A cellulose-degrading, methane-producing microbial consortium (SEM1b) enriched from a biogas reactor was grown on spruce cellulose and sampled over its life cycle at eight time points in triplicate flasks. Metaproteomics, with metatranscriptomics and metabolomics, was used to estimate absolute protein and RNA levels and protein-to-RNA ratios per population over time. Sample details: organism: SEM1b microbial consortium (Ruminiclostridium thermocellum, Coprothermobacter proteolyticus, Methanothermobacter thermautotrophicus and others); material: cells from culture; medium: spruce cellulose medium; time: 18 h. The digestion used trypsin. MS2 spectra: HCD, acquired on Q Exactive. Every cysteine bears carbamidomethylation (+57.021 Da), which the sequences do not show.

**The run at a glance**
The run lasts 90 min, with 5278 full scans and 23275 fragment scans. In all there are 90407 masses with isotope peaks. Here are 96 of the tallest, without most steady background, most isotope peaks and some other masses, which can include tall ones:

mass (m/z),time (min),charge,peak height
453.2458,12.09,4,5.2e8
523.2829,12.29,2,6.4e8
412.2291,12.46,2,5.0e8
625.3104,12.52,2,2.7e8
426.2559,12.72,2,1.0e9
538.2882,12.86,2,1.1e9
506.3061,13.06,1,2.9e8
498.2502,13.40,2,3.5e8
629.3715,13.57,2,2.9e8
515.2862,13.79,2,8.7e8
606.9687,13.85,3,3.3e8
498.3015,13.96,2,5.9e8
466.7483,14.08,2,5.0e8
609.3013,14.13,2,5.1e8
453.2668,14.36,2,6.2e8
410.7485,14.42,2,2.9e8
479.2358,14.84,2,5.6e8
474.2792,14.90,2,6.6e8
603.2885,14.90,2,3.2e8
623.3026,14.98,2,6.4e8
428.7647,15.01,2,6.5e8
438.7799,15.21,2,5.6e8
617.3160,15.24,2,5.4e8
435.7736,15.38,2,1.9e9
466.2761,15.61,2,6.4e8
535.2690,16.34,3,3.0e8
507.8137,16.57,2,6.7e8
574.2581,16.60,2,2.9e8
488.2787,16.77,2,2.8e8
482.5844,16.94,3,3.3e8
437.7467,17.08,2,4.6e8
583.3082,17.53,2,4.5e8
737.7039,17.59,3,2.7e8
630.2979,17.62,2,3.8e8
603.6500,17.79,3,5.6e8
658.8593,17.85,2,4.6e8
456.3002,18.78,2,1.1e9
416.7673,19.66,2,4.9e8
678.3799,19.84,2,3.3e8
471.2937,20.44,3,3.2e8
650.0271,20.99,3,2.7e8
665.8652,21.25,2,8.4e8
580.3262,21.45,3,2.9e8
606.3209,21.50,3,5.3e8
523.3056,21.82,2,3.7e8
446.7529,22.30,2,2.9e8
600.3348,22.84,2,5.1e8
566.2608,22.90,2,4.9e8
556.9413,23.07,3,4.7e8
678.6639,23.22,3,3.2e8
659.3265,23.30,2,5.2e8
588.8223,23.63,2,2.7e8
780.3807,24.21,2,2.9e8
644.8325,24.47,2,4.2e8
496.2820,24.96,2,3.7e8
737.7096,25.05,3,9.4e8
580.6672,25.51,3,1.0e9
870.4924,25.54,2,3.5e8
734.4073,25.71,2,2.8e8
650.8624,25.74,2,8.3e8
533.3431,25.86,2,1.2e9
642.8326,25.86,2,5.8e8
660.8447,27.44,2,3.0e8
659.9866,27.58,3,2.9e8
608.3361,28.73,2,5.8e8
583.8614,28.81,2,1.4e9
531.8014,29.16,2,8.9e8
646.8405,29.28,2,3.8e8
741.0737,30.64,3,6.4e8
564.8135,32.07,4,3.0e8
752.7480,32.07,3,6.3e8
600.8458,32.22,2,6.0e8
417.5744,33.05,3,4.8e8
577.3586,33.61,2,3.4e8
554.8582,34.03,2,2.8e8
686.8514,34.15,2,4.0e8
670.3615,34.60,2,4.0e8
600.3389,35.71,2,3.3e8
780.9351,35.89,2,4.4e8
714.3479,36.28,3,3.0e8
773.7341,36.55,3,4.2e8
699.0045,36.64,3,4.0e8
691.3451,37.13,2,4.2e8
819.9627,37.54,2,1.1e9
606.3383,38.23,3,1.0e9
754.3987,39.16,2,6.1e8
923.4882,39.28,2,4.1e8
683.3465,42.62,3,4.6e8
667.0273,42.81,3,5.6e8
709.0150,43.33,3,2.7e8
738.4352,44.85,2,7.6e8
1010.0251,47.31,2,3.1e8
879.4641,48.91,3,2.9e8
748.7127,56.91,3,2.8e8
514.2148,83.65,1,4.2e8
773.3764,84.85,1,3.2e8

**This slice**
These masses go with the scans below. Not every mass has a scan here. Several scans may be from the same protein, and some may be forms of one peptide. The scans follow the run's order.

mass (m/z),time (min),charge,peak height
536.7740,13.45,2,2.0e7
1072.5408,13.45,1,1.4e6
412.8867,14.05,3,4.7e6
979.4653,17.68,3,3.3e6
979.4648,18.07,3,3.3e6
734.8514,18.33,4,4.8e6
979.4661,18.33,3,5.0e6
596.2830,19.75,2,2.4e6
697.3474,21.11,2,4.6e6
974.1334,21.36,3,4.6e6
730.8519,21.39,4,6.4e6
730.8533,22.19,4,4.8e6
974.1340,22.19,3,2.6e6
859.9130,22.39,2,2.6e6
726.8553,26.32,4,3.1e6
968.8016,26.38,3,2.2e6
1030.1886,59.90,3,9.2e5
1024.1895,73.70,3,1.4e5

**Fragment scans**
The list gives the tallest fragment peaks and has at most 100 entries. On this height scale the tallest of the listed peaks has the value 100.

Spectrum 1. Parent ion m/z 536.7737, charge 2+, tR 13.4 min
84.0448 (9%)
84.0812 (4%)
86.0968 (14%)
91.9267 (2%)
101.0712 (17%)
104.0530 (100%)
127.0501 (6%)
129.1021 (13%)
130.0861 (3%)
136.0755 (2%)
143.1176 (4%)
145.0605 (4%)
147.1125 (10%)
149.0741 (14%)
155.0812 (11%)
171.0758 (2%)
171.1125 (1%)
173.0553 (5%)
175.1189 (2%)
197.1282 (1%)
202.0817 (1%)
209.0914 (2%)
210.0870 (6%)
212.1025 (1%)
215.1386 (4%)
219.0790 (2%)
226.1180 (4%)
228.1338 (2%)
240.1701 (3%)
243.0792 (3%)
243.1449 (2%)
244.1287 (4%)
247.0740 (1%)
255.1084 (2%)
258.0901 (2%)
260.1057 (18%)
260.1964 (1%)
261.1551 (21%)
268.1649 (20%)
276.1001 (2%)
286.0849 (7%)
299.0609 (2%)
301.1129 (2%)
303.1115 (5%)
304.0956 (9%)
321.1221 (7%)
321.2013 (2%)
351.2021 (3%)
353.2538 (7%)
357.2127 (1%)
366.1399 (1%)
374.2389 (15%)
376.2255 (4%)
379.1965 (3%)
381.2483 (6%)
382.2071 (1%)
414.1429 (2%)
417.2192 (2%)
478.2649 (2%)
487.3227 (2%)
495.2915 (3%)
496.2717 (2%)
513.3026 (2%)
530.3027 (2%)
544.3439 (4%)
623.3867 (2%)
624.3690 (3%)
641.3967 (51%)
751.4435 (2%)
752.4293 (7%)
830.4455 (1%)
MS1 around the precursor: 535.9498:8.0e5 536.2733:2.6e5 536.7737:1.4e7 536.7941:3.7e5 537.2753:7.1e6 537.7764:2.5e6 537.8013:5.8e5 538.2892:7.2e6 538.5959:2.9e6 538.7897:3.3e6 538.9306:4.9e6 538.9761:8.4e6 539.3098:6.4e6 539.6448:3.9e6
Peptide call: GDMQPGIINK - firm
What each peak is:
84.0448	imm. Q-NH3
84.0812	imm. K-NH3
86.0968	imm. L/I
101.0712	imm. Q
104.0530	imm. M
129.1021	y1-H2O
130.0861	y1-NH3
143.1176	int. GI-CO
145.0605	a2
147.1125	y1
155.0812	int. PG
171.1125	int. GI
173.0553	b2
219.0790	int. DM-CO
226.1180	int. QP
228.1338	int. IN
243.1449	y2-H2O
244.1287	y2-NH3
247.0740	int. DM
260.1057	int. MQ
261.1551	y2
268.1649	int. PGI
276.1001	a3
286.0849	b3-H2O
304.0956	b3
321.2013	y6^2
357.2127	y3-NH3
374.2389	y3
381.2483	int. PGII
414.1429	b4-H2O
487.3227	y4
495.2915	int. PGIIN
544.3439	y5
624.3690	y6-NH3
641.3967	y6
752.4293	y7-NH3

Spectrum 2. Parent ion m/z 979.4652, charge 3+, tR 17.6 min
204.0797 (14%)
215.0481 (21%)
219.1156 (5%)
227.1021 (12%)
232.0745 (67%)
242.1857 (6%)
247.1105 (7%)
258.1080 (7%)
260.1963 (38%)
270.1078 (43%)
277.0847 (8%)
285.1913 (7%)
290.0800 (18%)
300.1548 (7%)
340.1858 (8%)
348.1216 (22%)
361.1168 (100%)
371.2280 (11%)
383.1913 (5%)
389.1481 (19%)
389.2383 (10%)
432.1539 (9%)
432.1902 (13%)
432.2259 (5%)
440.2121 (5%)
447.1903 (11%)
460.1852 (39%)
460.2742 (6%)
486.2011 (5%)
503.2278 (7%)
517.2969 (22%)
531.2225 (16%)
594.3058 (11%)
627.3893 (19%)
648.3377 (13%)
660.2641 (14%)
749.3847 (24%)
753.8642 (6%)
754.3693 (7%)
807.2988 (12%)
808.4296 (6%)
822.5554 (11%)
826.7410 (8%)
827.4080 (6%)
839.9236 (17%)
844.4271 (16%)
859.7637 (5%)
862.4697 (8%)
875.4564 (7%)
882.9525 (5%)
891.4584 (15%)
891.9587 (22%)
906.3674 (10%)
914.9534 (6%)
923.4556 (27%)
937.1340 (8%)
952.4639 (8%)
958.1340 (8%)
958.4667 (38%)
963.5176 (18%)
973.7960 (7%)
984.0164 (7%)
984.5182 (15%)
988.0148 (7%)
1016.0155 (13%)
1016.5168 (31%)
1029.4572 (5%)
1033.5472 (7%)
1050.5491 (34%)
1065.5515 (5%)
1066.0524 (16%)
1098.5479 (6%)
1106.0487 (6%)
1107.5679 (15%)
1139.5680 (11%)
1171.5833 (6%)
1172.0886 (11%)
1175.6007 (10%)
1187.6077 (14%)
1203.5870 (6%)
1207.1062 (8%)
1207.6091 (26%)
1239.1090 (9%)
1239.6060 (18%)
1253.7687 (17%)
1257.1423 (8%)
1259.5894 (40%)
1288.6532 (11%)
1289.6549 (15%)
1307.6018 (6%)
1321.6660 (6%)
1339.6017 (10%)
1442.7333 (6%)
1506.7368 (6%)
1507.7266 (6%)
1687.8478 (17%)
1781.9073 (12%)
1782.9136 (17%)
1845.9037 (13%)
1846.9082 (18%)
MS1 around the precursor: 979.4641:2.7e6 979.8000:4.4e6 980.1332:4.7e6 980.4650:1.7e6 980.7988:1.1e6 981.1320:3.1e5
Peptide call: ACEVAEM(ox)VGKPEIAM(ox)THSTITMGAELK - firm
What each peak is:
204.0797	a2
219.1156	int. M(ox)V-CO
227.1021	int. PE
232.0745	b2
242.1857	y2-H2O
247.1105	int. M(ox)V
258.1080	int. GAE
260.1963	y2
277.0847	int. EM(ox)
285.1913	int. VGK
290.0800	int. CE
300.1548	int. EVA
340.1858	int. PEI
348.1216	int. AEM(ox)
361.1168	b3
371.2280	y3-H2O
389.1481	int. CEV
389.2383	y3
432.1902	a4
432.2259	int. M(ox)VGK
447.1903	int. VAEM(ox)
460.1852	b4
460.2742	y4
503.2278	a5
517.2969	y5
531.2225	b5
594.3058	y11^2
648.3377	y6
660.2641	b6
749.3847	y7
753.8642	y14^2
754.3693	y14^2 M+1
807.2988	b7
862.4697	y8
891.4584	y17-CH4SO^2
891.9587	y17-CH4SO^2 M+1
906.3674	b8
923.4556	y17^2
958.1340	p-CH4SO^3
963.5176	y9
973.7960	p-NH3^3
984.0164	y19-CH4SO^2
984.5182	y19-CH4SO^2 M+1
1016.0155	y19^2
1016.5168	y19^2 M+1
1029.4572	b19-NH3^2
1033.5472	y20-CH4SO^2
1050.5491	y10
1065.5515	y20^2
1171.5833	y22-CH4SO^2
1172.0886	y22-CH4SO^2 M+1
1187.6077	y11
1203.5870	y22^2
1207.1062	y23-CH4SO^2
1239.1090	y23^2
1239.6060	y23^2 M+1
1288.6532	y12
1289.6549	y12 M+1
1442.7333	y14-CH4SO
1506.7368	y14
1781.9073	y17-CH4SO
1782.9136	y17-CH4SO M+1
1845.9037	y17
1846.9082	y17 M+1

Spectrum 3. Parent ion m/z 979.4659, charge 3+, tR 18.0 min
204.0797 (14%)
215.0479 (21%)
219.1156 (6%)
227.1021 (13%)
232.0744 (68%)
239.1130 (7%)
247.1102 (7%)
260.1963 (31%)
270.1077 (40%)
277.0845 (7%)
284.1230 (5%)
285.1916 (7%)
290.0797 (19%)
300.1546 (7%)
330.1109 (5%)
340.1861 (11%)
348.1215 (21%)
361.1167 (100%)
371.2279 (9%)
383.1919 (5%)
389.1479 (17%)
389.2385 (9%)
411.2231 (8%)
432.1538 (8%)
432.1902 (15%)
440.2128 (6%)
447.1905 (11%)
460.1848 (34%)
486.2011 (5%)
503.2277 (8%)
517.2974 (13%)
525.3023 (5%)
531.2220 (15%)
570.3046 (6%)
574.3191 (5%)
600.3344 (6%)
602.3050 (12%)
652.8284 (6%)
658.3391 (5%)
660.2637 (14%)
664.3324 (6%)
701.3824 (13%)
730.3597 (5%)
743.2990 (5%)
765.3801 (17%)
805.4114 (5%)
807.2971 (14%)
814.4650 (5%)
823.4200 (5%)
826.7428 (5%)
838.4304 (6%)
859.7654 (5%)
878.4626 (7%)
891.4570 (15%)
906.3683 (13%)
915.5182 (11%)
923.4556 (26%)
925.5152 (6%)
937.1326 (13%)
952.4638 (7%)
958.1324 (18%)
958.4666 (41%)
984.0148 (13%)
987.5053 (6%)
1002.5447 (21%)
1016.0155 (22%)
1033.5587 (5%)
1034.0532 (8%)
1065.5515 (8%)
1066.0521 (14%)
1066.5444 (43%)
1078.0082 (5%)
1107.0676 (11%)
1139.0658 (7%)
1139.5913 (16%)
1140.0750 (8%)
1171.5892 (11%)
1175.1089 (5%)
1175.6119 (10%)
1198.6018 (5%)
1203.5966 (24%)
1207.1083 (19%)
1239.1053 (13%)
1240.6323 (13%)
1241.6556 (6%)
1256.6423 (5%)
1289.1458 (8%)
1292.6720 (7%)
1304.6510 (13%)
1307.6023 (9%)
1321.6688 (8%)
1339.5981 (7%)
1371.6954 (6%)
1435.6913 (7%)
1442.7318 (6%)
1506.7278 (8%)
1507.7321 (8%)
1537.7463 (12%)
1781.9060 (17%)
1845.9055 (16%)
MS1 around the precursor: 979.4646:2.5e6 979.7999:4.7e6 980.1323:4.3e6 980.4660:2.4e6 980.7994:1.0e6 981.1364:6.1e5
The same precursor as scan 2 and at about the same time. A modification may sit on another residue here, which would move the fragments between the two sites. Recurring here: that scan's y3, y5, y14, y17, y17^2, y19^2, y20^2 and y23^2.
Peptide call: ACEVAEM(ox)VGKPEIAMTHSTITM(ox)GAELK - firm
What each peak is:
204.0797	a2
219.1156	int. M(ox)V-CO
227.1021	int. PE
232.0744	b2
239.1130	int. TH
247.1102	int. M(ox)V
260.1963	y2
277.0845	int. EM(ox)
285.1916	int. VGK
290.0797	int. CE
300.1546	int. EVA
330.1109	int. AEM(ox)-H2O
340.1861	int. PEI
348.1215	int. AEM(ox)
361.1167	b3
371.2279	y3-H2O
383.1919	y7^2
389.1479	int. CEV
389.2385	y3
411.2231	int. PEIA
432.1902	a4
447.1905	int. VAEM(ox)
460.1848	b4
503.2277	a5
517.2974	y5
531.2220	b5
570.3046	y11-CH4SO^2
600.3344	y6-CH4SO
602.3050	y11^2
652.8284	y12^2
660.2637	b6
664.3324	y6
701.3824	y7-CH4SO
743.2990	b7-CH4SO
765.3801	y7
807.2971	b7
814.4650	y8-CH4SO
878.4626	y8
891.4570	y17-CH4SO^2
906.3683	b8
915.5182	y9-CH4SO
923.4556	y17^2
958.1324	p-CH4SO^3
958.4666	p-CH4SO^3 M+1
984.0148	y19-CH4SO^2
987.5053	y18^2
1002.5447	y10-CH4SO
1016.0155	y19^2
1065.5515	y20^2
1066.0521	y20^2 M+1
1066.5444	y10
1107.0676	y21-CH4SO^2
1139.0658	y21^2
1203.5966	y11
1207.1083	y23-CH4SO^2
1239.1053	y23^2
1304.6510	y12
1371.6954	y13-CH4SO
1435.6913	y13
1442.7318	y14-CH4SO
1506.7278	y14
1507.7321	y14 M+1
1781.9060	y17-CH4SO
1845.9055	y17

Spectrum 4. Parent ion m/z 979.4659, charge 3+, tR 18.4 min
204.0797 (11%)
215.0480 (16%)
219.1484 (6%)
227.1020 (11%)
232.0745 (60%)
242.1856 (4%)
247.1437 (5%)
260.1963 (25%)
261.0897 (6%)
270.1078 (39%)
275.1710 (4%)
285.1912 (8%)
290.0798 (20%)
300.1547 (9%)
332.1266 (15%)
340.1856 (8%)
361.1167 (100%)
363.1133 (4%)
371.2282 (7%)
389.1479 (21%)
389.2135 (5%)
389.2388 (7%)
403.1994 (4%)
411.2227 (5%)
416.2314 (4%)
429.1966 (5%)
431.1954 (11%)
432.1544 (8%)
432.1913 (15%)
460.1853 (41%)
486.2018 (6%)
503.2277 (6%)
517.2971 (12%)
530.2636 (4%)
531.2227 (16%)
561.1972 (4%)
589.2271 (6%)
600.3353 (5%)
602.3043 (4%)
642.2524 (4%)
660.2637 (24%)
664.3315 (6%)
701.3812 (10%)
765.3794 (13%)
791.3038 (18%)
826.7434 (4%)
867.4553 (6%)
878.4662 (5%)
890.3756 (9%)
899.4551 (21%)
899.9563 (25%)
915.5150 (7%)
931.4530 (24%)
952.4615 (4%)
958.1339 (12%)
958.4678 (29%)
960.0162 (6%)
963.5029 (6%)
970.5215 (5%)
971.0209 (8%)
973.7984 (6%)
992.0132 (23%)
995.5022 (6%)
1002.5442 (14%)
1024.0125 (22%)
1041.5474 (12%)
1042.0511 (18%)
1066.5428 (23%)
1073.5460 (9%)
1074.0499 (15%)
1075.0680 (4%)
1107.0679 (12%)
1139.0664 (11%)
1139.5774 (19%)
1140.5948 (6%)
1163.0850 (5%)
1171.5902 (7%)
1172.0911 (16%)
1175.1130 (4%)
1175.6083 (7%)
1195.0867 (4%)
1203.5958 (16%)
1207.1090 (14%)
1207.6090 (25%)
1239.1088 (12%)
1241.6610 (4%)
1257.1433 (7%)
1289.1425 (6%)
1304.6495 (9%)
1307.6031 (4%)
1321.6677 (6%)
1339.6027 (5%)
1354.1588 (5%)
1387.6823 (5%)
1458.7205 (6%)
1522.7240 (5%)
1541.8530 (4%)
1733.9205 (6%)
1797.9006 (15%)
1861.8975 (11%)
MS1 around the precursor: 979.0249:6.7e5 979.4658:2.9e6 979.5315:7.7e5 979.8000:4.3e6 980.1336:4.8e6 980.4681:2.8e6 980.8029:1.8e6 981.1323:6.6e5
Same precursor as scan 3 and at about the same time. A modification may sit on another residue here, which would move the fragments between the two sites. Recurring here: scan 3's y7, y8, y10, y11, y11^2, y12, y21^2 and y23^2.
Peptide call: ACEVAEMVGKPEIAM(ox)THSTITM(ox)GAELK - firm
What each peak is:
204.0797	a2
227.1020	int. PE
232.0745	b2
242.1856	y2-H2O
260.1963	y2
261.0897	int. EM
285.1912	int. VGK
290.0798	int. CE
300.1547	int. EVA
332.1266	int. AEM
340.1856	int. PEI
361.1167	b3
371.2282	y3-H2O
389.1479	int. CEV
389.2388	y3
411.2227	int. PEIA
416.2314	int. MVGK
429.1966	int. EVAE
431.1954	int. VAEM
432.1913	a4
460.1853	b4
503.2277	a5
517.2971	y5
531.2227	b5
600.3353	y6-CH4SO
602.3043	y11^2
642.2524	b6-H2O
660.2637	b6
664.3315	y6
701.3812	y7-CH4SO
765.3794	y7
791.3038	b7
878.4662	y8
890.3756	b8
899.4551	y17-CH4SO^2
899.9563	y17-CH4SO^2 M+1
915.5150	y9-CH4SO
931.4530	y17^2
958.1339	p-CH4SO^3
958.4678	p-CH4SO^3 M+1
963.5029	y18-CH4SO^2
973.7984	p-NH3^3
992.0132	y19-CH4SO^2
995.5022	y18^2
1002.5442	y10-CH4SO
1024.0125	y19^2
1041.5474	y20-CH4SO^2
1042.0511	y20-CH4SO^2 M+1
1066.5428	y10
1073.5460	y20^2
1074.0499	y20^2 M+1
1107.0679	y21-CH4SO^2
1139.0664	y21^2
1139.5774	y21^2 M+1
1203.5958	y11
1207.1090	y23-CH4SO^2
1207.6090	y23-CH4SO^2 M+1
1239.1088	y23^2
1304.6495	y12
1387.6823	y13-CH4SO
1458.7205	y14-CH4SO
1522.7240	y14
1797.9006	y17-CH4SO
1861.8975	y17

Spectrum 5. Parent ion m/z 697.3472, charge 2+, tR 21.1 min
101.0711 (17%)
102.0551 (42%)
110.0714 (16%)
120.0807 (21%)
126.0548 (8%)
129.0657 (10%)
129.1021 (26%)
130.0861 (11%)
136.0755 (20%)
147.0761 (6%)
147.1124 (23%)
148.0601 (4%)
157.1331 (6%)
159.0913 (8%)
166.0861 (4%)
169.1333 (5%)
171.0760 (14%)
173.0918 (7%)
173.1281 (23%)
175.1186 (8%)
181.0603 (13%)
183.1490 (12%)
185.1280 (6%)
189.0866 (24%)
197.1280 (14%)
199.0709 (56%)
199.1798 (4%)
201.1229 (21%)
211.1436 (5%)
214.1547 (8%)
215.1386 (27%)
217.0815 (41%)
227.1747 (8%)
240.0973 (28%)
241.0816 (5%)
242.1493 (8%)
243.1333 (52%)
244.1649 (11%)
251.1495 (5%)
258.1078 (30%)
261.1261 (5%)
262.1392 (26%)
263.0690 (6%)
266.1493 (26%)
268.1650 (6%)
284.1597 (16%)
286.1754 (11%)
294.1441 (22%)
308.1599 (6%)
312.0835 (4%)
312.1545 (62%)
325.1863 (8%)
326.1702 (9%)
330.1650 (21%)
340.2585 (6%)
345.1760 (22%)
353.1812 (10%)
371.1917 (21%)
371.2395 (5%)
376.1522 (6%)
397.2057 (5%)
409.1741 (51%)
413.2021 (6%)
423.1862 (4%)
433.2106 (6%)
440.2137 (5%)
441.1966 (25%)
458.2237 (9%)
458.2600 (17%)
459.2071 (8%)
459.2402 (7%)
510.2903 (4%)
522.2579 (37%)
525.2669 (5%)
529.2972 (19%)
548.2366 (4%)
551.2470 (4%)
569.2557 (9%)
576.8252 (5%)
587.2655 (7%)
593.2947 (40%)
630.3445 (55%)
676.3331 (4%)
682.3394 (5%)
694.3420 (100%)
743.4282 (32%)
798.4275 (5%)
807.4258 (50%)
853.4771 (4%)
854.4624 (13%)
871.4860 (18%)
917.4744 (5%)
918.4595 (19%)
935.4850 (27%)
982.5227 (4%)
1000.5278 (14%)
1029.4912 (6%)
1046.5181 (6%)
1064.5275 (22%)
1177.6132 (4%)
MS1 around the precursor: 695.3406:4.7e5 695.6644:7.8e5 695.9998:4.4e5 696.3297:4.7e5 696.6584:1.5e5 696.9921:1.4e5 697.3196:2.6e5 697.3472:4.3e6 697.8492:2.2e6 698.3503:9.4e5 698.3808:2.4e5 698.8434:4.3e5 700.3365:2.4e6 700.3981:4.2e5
Peptide call: ESLEQLTALM(ox)DK - firm
What each peak is:
101.0711	imm. Q
102.0551	a1
129.1021	y1-H2O
130.0861	y1-NH3
147.1124	y1
157.1331	int. AL-CO
173.0918	int. TA
173.1281	int. SL-CO
185.1280	int. AL
189.0866	a2
197.1280	int. LT-H2O
199.0709	b2-H2O
201.1229	int. SL
214.1547	int. QL-CO
215.1386	int. LT
217.0815	b2
240.0973	int. EQ-H2O
242.1493	int. QL
243.1333	int. LE
258.1078	int. EQ
261.1261	int. LM(ox)
262.1392	y2
263.0690	int. M(ox)D
268.1650	int. LTA-H2O
286.1754	int. LTA
312.1545	b3-H2O
330.1650	b3
345.1760	y3-CH4SO
353.1812	int. LEQ-H2O
371.1917	int. LEQ
376.1522	int. LM(ox)D
409.1741	y3
433.2106	int. TALM(ox)
441.1966	b4-H2O
458.2237	int. SLEQ
458.2600	y4-CH4SO
459.2071	b4
459.2402	y8-H2O^2
522.2579	y4
529.2972	y5-CH4SO
569.2557	b5-H2O
587.2655	b5
593.2947	y5
630.3445	y6-CH4SO
676.3331	y6-H2O
682.3394	b6-H2O
694.3420	y6
743.4282	y7-CH4SO
807.4258	y7
871.4860	y8-CH4SO
917.4744	y8-H2O
918.4595	y8-NH3
935.4850	y8
1000.5278	y9-CH4SO
1046.5181	y9-H2O
1064.5275	y9
1177.6132	y10

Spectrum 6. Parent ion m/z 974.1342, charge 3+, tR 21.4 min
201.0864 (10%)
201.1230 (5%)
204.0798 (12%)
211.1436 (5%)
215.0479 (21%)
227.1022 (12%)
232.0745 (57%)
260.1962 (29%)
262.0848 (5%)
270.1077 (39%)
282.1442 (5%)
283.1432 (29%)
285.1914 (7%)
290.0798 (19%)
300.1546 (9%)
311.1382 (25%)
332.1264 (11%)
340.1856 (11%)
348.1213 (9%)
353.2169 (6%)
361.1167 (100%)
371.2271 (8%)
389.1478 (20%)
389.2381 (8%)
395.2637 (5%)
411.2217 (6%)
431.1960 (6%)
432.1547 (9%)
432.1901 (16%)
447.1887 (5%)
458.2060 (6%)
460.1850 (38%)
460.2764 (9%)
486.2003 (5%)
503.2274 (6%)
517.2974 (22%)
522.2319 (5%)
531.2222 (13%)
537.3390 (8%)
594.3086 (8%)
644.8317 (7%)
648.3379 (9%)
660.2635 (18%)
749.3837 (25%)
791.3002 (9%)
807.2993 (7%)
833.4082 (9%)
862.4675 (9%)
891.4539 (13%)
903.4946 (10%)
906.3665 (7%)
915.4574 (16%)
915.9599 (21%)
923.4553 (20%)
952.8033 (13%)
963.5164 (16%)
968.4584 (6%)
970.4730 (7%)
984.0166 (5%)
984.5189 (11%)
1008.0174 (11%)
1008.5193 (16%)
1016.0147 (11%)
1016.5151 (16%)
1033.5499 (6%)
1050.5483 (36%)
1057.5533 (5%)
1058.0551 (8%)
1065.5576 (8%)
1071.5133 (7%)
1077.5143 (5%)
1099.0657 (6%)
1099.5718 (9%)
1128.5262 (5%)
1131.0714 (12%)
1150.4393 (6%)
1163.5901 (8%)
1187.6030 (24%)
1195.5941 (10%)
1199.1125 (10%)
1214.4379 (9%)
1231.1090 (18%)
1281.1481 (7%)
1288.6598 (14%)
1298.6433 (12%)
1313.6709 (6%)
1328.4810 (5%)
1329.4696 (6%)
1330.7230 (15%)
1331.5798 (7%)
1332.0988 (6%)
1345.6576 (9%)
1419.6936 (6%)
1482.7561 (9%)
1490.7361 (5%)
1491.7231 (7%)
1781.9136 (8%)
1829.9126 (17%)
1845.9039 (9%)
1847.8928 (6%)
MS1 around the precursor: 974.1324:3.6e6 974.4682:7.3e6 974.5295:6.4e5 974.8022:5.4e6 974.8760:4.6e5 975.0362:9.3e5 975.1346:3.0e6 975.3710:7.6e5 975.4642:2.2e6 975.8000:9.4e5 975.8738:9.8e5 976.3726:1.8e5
Compared with scan 2, this peptide measures about 15.99 Da lighter. Shared peaks include that scan's y6, y7, y8, y9, y10, y11, y11^2 and y12. Moved by the same mass, divided by the ion's charge: that scan's y14 to 1490.7361, y17 to 1829.9126, y17^2 to 915.4574, y19^2 to 1008.0174, y20^2 to 1057.5533.
Peptide call: ACEVAEM(ox)VGKPEIAMTHSTITMGAELK - firm
What each peak is:
201.0864	int. AE
204.0798	a2
227.1022	int. PE
232.0745	b2
260.1962	y2
262.0848	int. CE-CO
282.1442	int. EVA-H2O
285.1914	int. VGK
290.0798	int. CE
300.1546	int. EVA
340.1856	int. PEI
348.1213	int. AEM(ox)
361.1167	b3
371.2271	y3-H2O
389.1478	int. CEV
389.2381	y3
411.2217	int. PEIA
432.1901	a4
447.1887	int. VAEM(ox)
460.1850	b4
460.2764	y4
503.2274	a5
517.2974	y5
531.2222	b5
594.3086	y11^2
644.8317	y12^2
648.3379	y6
660.2635	b6
749.3837	y7
807.2993	b7
862.4675	y8
906.3665	b8
915.4574	y17^2
915.9599	y17^2 M+1
952.8033	p-CH4SO^3
963.5164	y9
968.4584	p-NH3^3
1008.0174	y19^2
1008.5193	y19^2 M+1
1050.5483	y10
1057.5533	y20^2
1058.0551	y20^2 M+1
1099.0657	y21-CH4SO^2
1099.5718	y21-CH4SO^2 M+1
1128.5262	b21-NH3^2
1131.0714	y21^2
1163.5901	y22-CH4SO^2
1187.6030	y11
1195.5941	y22^2
1199.1125	y23-CH4SO^2
1231.1090	y23^2
1288.6598	y12
1419.6936	y13
1490.7361	y14
1829.9126	y17

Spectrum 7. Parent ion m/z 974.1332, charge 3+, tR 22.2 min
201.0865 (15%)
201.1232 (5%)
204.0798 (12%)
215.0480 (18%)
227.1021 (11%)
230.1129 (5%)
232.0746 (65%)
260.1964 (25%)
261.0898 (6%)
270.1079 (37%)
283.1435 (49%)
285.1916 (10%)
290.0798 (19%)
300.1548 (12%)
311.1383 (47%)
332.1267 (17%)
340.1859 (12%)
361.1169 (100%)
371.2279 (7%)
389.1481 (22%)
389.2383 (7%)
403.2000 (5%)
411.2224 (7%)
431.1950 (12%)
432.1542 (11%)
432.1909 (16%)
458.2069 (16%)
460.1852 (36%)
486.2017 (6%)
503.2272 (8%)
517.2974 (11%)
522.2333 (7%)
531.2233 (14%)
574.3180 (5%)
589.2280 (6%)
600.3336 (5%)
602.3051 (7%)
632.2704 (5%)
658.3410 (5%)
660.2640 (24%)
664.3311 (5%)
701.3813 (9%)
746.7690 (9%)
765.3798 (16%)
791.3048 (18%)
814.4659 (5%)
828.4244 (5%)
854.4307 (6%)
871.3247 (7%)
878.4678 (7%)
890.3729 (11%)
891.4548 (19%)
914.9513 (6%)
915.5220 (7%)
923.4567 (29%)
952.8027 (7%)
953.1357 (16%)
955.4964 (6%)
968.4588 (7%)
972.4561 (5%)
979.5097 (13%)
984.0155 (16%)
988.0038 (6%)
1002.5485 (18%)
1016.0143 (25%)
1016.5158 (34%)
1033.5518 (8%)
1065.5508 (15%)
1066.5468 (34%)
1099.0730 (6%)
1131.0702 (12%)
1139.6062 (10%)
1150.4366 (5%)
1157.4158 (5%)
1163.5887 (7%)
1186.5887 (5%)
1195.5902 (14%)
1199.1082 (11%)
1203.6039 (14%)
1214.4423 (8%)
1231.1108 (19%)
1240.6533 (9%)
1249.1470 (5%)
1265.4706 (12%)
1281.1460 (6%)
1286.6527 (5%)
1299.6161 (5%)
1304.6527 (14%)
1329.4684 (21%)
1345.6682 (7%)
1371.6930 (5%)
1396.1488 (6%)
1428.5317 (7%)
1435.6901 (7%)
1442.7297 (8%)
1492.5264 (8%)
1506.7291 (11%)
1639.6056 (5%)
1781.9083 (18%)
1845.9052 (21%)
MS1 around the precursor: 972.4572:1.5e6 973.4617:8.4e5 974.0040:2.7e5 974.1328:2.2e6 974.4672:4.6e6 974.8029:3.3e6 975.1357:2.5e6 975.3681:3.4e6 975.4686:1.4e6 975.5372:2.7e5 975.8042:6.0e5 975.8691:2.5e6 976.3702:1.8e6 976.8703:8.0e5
The same precursor as scan 6. A modification may sit on another residue here, which would move the fragments between the two sites. The peaks in common include scan 6's b5, b6, y2, y3, y5, y21^2, y22^2 and y23^2.
Peptide call: ACEVAEMVGKPEIAMTHSTITM(ox)GAELK - firm
What each peak is:
201.0865	int. AE
204.0798	a2
227.1021	int. PE
232.0746	b2
260.1964	y2
261.0898	int. EM
285.1916	int. VGK
290.0798	int. CE
300.1548	int. EVA
332.1267	int. AEM
340.1859	int. PEI
361.1169	b3
371.2279	y3-H2O
389.1481	int. CEV
389.2383	y3
411.2224	int. PEIA
431.1950	int. VAEM
432.1909	a4
460.1852	b4
503.2272	a5
517.2974	y5
531.2233	b5
600.3336	y6-CH4SO
602.3051	y11^2
632.2704	a6
660.2640	b6
664.3311	y6
701.3813	y7-CH4SO
765.3798	y7
791.3048	b7
814.4659	y8-CH4SO
878.4678	y8
890.3729	b8
891.4548	y17-CH4SO^2
914.9513	y17-NH3^2
923.4567	y17^2
952.8027	p-CH4SO^3
953.1357	p-CH4SO^3 M+1
968.4588	p-NH3^3
979.5097	y9
984.0155	y19-CH4SO^2
1002.5485	y10-CH4SO
1016.0143	y19^2
1016.5158	y19^2 M+1
1033.5518	y20-CH4SO^2
1065.5508	y20^2
1066.5468	y10
1099.0730	y21-CH4SO^2
1131.0702	y21^2
1139.6062	y11-CH4SO
1163.5887	y22-CH4SO^2
1195.5902	y22^2
1199.1082	y23-CH4SO^2
1203.6039	y11
1231.1108	y23^2
1240.6533	y12-CH4SO
1304.6527	y12
1371.6930	y13-CH4SO
1435.6901	y13
1442.7297	y14-CH4SO
1506.7291	y14
1781.9083	y17-CH4SO
1845.9052	y17

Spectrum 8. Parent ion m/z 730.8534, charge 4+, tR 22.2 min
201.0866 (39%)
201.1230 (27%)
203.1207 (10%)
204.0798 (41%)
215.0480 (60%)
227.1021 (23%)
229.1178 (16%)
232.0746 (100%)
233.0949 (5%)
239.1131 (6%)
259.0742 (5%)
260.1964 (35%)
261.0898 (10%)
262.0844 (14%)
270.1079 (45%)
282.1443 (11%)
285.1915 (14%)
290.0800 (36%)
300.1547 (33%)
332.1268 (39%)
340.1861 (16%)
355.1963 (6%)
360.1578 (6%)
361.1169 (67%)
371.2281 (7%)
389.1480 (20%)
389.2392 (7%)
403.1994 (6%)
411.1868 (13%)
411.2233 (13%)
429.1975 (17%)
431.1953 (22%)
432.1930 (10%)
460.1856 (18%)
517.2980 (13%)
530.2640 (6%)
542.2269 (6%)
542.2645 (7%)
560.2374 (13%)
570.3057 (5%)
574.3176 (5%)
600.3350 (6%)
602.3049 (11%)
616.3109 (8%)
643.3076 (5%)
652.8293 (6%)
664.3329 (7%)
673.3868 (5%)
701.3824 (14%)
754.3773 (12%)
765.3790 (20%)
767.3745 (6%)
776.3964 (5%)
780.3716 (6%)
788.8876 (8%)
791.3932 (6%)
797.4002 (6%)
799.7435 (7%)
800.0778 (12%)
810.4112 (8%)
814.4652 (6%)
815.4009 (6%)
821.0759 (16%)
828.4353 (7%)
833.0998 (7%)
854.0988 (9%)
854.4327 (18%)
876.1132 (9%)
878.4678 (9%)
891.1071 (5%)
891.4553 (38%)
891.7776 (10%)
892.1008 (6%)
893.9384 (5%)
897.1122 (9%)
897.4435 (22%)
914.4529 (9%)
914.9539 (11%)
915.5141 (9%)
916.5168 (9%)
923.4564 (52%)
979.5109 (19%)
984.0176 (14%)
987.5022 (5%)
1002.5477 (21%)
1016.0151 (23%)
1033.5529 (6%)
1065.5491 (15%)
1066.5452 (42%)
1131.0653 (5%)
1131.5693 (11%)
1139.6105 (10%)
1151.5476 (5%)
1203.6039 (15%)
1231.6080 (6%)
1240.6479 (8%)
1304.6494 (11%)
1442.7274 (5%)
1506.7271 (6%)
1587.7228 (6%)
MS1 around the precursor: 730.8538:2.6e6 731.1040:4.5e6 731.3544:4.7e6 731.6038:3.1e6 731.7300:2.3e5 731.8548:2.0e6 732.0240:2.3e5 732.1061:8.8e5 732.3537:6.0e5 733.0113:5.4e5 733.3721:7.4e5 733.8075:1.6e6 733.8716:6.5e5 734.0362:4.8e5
The same neutral mass as scan 6, in a different charge state. A modification may sit on another residue here, which would move the fragments between the two sites. Shared peaks include that scan's b2, b3, b4, y2, y3, y5 and y21^2.
Peptide call: ACEVAEMVGKPEIAMTHSTITM(ox)GAELK - firm
What each peak is:
201.0866	int. AE
201.1230	int. EV-CO
204.0798	a2
227.1021	int. PE
229.1178	int. EV
232.0746	b2
233.0949	int. MT
239.1131	int. TH
260.1964	y2
261.0898	int. EM
262.0844	int. CE-CO
282.1443	int. EVA-H2O
285.1915	int. VGK
290.0800	int. CE
300.1547	int. EVA
332.1268	int. AEM
340.1861	int. PEI
355.1963	int. KPE
360.1578	int. EMV
361.1169	b3
371.2281	y3-H2O
389.1480	int. CEV
389.2392	y3
411.2233	int. PEIA
429.1975	int. EVAE
431.1953	int. VAEM
432.1930	a4
460.1856	b4
517.2980	y5
542.2645	int. PEIAM
570.3057	y11-CH4SO^2
600.3350	y6-CH4SO
602.3049	y11^2
643.3076	int. PEIAMT
652.8293	y12^2
664.3329	y6
701.3824	y7-CH4SO
754.3773	y21^3
765.3790	y7
797.4002	y22^3
810.4112	y15^2
814.4652	y8-CH4SO
821.0759	y23^3
854.0988	y24^3
854.4327	y24^3 M+1
878.4678	y8
891.4553	y17-CH4SO^2
897.1122	y25^3
897.4435	y25^3 M+1
914.4529	y17-H2O^2
914.9539	y17-H2O^2 M+1
915.5141	y9-CH4SO
916.5168	y9-CH4SO M+1
923.4564	y17^2
979.5109	y9
984.0176	y19-CH4SO^2
987.5022	y18^2
1002.5477	y10-CH4SO
1016.0151	y19^2
1033.5529	y20-CH4SO^2
1065.5491	y20^2
1066.5452	y10
1131.0653	y21^2
1131.5693	y21^2 M+1
1139.6105	y11-CH4SO
1203.6039	y11
1240.6479	y12-CH4SO
1304.6494	y12
1442.7274	y14-CH4SO
1506.7271	y14

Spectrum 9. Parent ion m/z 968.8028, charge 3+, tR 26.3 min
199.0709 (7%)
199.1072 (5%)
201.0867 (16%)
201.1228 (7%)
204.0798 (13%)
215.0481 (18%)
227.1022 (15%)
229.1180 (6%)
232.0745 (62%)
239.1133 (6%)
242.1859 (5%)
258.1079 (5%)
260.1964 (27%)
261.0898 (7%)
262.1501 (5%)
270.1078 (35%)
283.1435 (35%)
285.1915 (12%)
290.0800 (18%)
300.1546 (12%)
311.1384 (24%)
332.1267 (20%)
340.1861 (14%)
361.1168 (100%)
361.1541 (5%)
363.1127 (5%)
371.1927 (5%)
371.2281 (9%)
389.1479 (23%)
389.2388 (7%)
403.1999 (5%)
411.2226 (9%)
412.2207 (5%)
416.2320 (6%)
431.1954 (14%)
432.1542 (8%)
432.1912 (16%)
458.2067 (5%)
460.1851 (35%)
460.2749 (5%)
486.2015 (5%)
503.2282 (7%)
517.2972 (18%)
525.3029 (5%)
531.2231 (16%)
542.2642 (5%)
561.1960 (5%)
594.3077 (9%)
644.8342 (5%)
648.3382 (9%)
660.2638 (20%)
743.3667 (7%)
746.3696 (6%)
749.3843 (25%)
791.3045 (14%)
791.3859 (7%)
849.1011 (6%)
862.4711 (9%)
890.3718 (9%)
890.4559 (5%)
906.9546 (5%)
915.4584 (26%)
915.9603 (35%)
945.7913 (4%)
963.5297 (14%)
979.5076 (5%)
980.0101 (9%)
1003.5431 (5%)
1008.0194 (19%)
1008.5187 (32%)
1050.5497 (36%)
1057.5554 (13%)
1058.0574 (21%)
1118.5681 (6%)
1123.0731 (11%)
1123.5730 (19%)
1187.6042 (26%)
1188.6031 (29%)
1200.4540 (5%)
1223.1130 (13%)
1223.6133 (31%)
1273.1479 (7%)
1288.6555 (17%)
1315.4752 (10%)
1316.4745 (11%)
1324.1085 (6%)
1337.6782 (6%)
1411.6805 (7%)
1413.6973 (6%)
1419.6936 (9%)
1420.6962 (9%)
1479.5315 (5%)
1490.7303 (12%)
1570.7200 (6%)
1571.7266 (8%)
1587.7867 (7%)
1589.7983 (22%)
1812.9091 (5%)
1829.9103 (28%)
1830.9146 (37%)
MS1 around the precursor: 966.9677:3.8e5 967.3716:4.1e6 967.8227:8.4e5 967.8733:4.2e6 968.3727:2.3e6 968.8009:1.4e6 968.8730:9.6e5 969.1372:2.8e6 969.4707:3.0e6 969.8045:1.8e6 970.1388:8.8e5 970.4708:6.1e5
Against scan 7, the neutral mass is about 15.99 Da lighter. Recurring here: that scan's b4, b5, b6, b7, b8, y2, y3 and y5. Shifted by that mass: scan 7's y6 to 648.3382, y7 to 749.3843, y8 to 862.4711, y10 to 1050.5497, y11 to 1187.6042.
Peptide call: ACEVAEMVGKPEIAMTHSTITMGAELK - firm
What each peak is:
199.1072	int. PE-CO
201.0867	int. AE
201.1228	int. EV-CO
204.0798	a2
227.1022	int. PE
229.1180	int. EV
232.0745	b2
239.1133	int. TH
242.1859	y2-H2O
258.1079	int. GAE
260.1964	y2
261.0898	int. EM
285.1915	int. VGK
290.0800	int. CE
300.1546	int. EVA
332.1267	int. AEM
340.1861	int. PEI
361.1168	b3
361.1541	int. TMGA
371.1927	int. GAEL
371.2281	y3-H2O
389.1479	int. CEV
389.2388	y3
403.1999	int. ITMG
411.2226	int. PEIA
412.2207	int. GKPE
416.2320	int. MVGK
431.1954	int. VAEM
432.1912	a4
460.1851	b4
460.2749	y4
503.2282	a5
517.2972	y5
531.2231	b5
542.2642	int. PEIAM
594.3077	y11^2
644.8342	y12^2
648.3382	y6
660.2638	b6
749.3843	y7
791.3045	b7
862.4711	y8
890.3718	b8
915.4584	y17^2
915.9603	y17^2 M+1
979.5076	y18^2
980.0101	y18^2 M+1
1008.0194	y19^2
1008.5187	y19^2 M+1
1050.5497	y10
1057.5554	y20^2
1058.0574	y20^2 M+1
1123.0731	y21^2
1123.5730	y21^2 M+1
1187.6042	y11
1188.6031	y11 M+1
1223.1130	y23^2
1223.6133	y23^2 M+1
1288.6555	y12
1419.6936	y13
1420.6962	y13 M+1
1490.7303	y14
1829.9103	y17
1830.9146	y17 M+1

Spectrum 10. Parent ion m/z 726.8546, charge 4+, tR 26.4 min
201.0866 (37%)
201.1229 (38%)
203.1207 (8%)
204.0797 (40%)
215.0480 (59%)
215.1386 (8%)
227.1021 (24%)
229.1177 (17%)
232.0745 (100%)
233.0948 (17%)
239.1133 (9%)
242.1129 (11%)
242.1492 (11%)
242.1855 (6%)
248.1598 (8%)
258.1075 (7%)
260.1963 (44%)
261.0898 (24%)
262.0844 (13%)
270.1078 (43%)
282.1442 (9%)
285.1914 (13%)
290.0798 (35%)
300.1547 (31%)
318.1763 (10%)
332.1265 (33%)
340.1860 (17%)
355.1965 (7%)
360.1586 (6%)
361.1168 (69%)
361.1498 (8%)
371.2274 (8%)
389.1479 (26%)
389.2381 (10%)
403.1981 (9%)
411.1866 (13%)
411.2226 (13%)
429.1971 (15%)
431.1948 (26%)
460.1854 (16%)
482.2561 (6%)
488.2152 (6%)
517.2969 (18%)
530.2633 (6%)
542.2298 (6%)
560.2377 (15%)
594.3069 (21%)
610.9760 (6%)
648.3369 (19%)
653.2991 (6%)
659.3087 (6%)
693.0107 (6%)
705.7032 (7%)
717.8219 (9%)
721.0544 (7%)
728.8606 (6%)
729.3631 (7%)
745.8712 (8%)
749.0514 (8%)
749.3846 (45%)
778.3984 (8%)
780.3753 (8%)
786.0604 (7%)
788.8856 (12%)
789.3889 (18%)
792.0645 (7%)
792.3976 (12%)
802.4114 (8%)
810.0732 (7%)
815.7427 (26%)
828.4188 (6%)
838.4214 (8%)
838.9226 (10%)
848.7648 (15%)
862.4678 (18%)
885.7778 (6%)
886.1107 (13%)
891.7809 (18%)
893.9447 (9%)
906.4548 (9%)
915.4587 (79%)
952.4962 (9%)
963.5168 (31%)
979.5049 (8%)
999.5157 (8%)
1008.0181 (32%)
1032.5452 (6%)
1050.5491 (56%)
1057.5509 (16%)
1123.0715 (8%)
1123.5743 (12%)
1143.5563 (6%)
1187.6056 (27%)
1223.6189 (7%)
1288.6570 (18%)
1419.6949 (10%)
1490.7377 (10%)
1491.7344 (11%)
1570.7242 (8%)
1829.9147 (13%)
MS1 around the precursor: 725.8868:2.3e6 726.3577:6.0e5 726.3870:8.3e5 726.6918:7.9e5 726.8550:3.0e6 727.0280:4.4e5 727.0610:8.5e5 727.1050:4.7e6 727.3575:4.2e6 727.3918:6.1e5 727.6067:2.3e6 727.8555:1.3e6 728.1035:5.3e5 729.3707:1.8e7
Same neutral mass as scan 9, at another charge and at about the same time. Shared peaks include scan 9's y13, y14, y17, y17^2, y18^2, y19^2, y20^2 and y21^2.
Peptide call: ACEVAEMVGKPEIAMTHSTITMGAELK - firm
What each peak is:
201.0866	int. AE
201.1229	int. EV-CO
204.0797	a2
215.1386	int. TI
227.1021	int. PE
229.1177	int. EV
232.0745	b2
233.0948	int. MT
239.1133	int. TH
242.1855	y2-H2O
258.1075	int. GAE
260.1963	y2
261.0898	int. EM
262.0844	int. CE-CO
282.1442	int. EVA-H2O
285.1914	int. VGK
290.0798	int. CE
300.1547	int. EVA
332.1265	int. AEM
340.1860	int. PEI
355.1965	int. KPE
360.1586	int. EMV
361.1168	b3
371.2274	y3-H2O
389.1479	int. CEV
389.2381	y3
403.1981	int. ITMG
411.2226	int. PEIA
429.1971	int. EVAE
431.1948	int. VAEM
460.1854	b4
517.2969	y5
594.3069	y11^2
648.3369	y6
745.8712	y14^2
749.0514	y21^3
749.3846	y7
792.0645	y22^3
792.3976	y22^3 M+1
802.4114	y15^2
815.7427	y23^3
848.7648	y24^3
862.4678	y8
891.7809	y25^3
906.4548	y17-H2O^2
915.4587	y17^2
963.5168	y9
979.5049	y18^2
1008.0181	y19^2
1032.5452	y10-H2O
1050.5491	y10
1057.5509	y20^2
1123.0715	y21^2
1123.5743	y21^2 M+1
1187.6056	y11
1288.6570	y12
1419.6949	y13
1490.7377	y14
1491.7344	y14 M+1
1829.9147	y17

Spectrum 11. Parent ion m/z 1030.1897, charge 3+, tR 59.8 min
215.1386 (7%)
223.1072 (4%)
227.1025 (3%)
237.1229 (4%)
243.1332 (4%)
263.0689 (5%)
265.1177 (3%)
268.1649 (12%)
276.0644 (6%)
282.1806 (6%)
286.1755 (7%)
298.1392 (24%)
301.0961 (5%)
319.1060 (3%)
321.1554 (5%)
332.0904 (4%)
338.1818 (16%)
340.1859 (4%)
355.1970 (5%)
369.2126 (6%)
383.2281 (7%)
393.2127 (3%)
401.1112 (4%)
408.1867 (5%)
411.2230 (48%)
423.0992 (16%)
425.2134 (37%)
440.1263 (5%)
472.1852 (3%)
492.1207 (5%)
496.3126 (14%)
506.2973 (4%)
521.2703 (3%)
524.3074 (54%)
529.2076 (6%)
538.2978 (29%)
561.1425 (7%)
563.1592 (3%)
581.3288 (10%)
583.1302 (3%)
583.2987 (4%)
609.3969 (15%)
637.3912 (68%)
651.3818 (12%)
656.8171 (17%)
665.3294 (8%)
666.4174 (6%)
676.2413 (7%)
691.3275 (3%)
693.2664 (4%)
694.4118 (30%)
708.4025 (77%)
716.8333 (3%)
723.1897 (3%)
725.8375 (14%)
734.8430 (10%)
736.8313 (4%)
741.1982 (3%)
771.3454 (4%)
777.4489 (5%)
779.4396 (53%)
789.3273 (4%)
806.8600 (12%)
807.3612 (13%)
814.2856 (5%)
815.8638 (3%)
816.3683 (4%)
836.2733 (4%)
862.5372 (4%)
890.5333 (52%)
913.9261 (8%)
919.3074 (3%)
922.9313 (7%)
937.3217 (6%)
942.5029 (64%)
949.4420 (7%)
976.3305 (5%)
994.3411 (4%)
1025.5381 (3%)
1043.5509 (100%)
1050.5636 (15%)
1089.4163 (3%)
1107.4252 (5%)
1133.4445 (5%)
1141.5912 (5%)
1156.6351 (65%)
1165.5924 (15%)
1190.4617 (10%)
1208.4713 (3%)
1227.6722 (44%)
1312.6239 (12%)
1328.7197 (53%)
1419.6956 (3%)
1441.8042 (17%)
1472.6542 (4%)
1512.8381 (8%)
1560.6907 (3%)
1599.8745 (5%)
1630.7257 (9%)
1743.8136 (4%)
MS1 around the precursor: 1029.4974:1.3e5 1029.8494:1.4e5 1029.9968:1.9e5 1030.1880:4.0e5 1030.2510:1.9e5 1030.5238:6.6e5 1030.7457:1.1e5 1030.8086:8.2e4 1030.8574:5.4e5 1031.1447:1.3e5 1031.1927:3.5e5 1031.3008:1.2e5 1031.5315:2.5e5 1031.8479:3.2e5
Peptide call: LPAELLGPVCDM(ox)CSALTAITYAGILTYR selected as M+3 - good; or PLAELLGPVCDM(ox)CSALTAITYAGILTYR selected as M+3 - speculative
The order of two neighbouring residues is in doubt.
What each peak is, assuming the first:
268.1649	int. LGP
282.1806	b3
286.1755	int. ALT
298.1392	int. PAE
301.0961	int. CSA-H2O
319.1060	int. CSA
321.1554	y2-NH3
338.1818	y2
383.2281	a4
393.2127	b4-H2O
411.2230	b4
423.0992	int. CDM(ox)
472.1852	int. PVCD
496.3126	a5
506.2973	b5-H2O
524.3074	b5
581.3288	int. PAELLG
583.1302	int. CDM(ox)C
609.3969	a6
637.3912	b6
666.4174	a7
694.4118	b7
862.5372	a9
890.5333	b9
1050.5636	b10
1165.5924	b11
1312.6239	b12
1472.6542	b13
1630.7257	b15
1743.8136	b16

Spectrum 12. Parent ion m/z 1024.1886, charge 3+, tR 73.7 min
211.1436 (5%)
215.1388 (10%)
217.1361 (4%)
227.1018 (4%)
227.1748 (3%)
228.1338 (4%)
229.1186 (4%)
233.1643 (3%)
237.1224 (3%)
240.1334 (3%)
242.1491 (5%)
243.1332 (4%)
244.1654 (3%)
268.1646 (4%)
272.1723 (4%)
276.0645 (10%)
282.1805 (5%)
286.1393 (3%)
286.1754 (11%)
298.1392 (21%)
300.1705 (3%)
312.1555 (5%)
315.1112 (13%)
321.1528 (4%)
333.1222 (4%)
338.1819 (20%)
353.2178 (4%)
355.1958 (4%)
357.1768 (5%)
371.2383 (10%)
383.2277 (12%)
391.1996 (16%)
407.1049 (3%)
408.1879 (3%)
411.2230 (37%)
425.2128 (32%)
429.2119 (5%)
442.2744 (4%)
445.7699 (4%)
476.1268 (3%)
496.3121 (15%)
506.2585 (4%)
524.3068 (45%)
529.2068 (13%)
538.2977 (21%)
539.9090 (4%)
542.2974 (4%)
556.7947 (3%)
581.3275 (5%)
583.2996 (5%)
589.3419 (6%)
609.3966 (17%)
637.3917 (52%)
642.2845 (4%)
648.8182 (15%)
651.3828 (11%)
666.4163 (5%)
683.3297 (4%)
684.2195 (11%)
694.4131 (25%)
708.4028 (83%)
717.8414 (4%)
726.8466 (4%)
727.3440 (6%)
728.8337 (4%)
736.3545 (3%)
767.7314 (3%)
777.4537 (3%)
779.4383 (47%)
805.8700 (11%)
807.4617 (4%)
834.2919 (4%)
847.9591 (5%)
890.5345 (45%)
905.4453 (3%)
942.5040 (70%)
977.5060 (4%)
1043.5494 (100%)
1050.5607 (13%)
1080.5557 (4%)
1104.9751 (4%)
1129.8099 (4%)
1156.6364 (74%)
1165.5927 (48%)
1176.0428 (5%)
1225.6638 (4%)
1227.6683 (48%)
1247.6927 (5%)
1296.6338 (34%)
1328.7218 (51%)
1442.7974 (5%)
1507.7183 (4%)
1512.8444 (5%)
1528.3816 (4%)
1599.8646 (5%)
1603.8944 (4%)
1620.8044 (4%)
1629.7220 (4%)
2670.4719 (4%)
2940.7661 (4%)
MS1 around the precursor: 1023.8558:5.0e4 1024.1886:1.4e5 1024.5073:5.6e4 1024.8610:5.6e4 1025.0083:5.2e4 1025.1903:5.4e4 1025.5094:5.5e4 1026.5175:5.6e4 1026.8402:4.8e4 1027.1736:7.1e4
Peptide call: LPAELLGPVCDMCSALTAITYAGILTYR selected as M+1 - fair; or PLAELLGPVCDMCSALTAITYAGILTYR selected as M+1 - speculative
The order of two neighbouring residues is in doubt.
What each peak is, assuming the first:
211.1436	b2
242.1491	int. AGI
268.1646	int. LGP
282.1805	b3
286.1754	int. ALT
298.1392	int. PAE
321.1528	y2-NH3
338.1819	y2
383.2277	a4
407.1049	int. CDM
411.2230	b4
496.3121	a5
524.3068	b5
581.3275	int. PAELLG
609.3966	a6
637.3917	b6
666.4163	a7
694.4131	b7
890.5345	b9
1050.5607	b10
1165.5927	b11
1296.6338	b12

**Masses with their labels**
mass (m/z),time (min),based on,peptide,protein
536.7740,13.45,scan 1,GDMQPGIINK,a variant or close relative of hmd
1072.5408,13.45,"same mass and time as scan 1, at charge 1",GDMQPGIINK,a variant or close relative of hmd
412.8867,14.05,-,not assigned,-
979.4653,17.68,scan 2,ACEVAEM(ox)VGKPEIAM(ox)THSTITMGAELK,hmd
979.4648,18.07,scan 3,ACEVAEM(ox)VGKPEIAMTHSTITM(ox)GAELK,hmd
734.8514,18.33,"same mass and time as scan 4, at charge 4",ACEVAEMVGKPEIAM(ox)THSTITM(ox)GAELK,hmd
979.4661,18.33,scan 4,ACEVAEMVGKPEIAM(ox)THSTITM(ox)GAELK,hmd
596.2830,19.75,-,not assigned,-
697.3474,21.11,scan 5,ESLEQLTALM(ox)DK,a variant or close relative of hmd
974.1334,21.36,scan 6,ACEVAEM(ox)VGKPEIAMTHSTITMGAELK,hmd
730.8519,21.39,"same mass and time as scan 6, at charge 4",ACEVAEM(ox)VGKPEIAMTHSTITMGAELK,hmd
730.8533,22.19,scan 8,ACEVAEMVGKPEIAMTHSTITM(ox)GAELK,hmd
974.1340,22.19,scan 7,ACEVAEMVGKPEIAMTHSTITM(ox)GAELK,hmd
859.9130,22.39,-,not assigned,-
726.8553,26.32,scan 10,ACEVAEMVGKPEIAMTHSTITMGAELK,hmd
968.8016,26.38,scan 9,ACEVAEMVGKPEIAMTHSTITMGAELK,hmd
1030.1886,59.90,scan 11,LPAELLGPVCDM(ox)CSALTAITYAGILTYR selected as M+3,a variant or close relative of hmd
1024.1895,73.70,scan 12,LPAELLGPVCDMCSALTAITYAGILTYR selected as M+1 (uncertain),"a variant or close relative of hmd, if the peptide is right"

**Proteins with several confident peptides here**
- Scans 1, 2, 3, 4, 5, 6, 7, 8, 9, 10 and 11: 4 peptides of 5,10-methenyltetrahydromethanopterin hydrogenase (hmd, O27211, Methanothermobacter thermautotrophicus) or of its close relatives. Scan 12 may belong here too.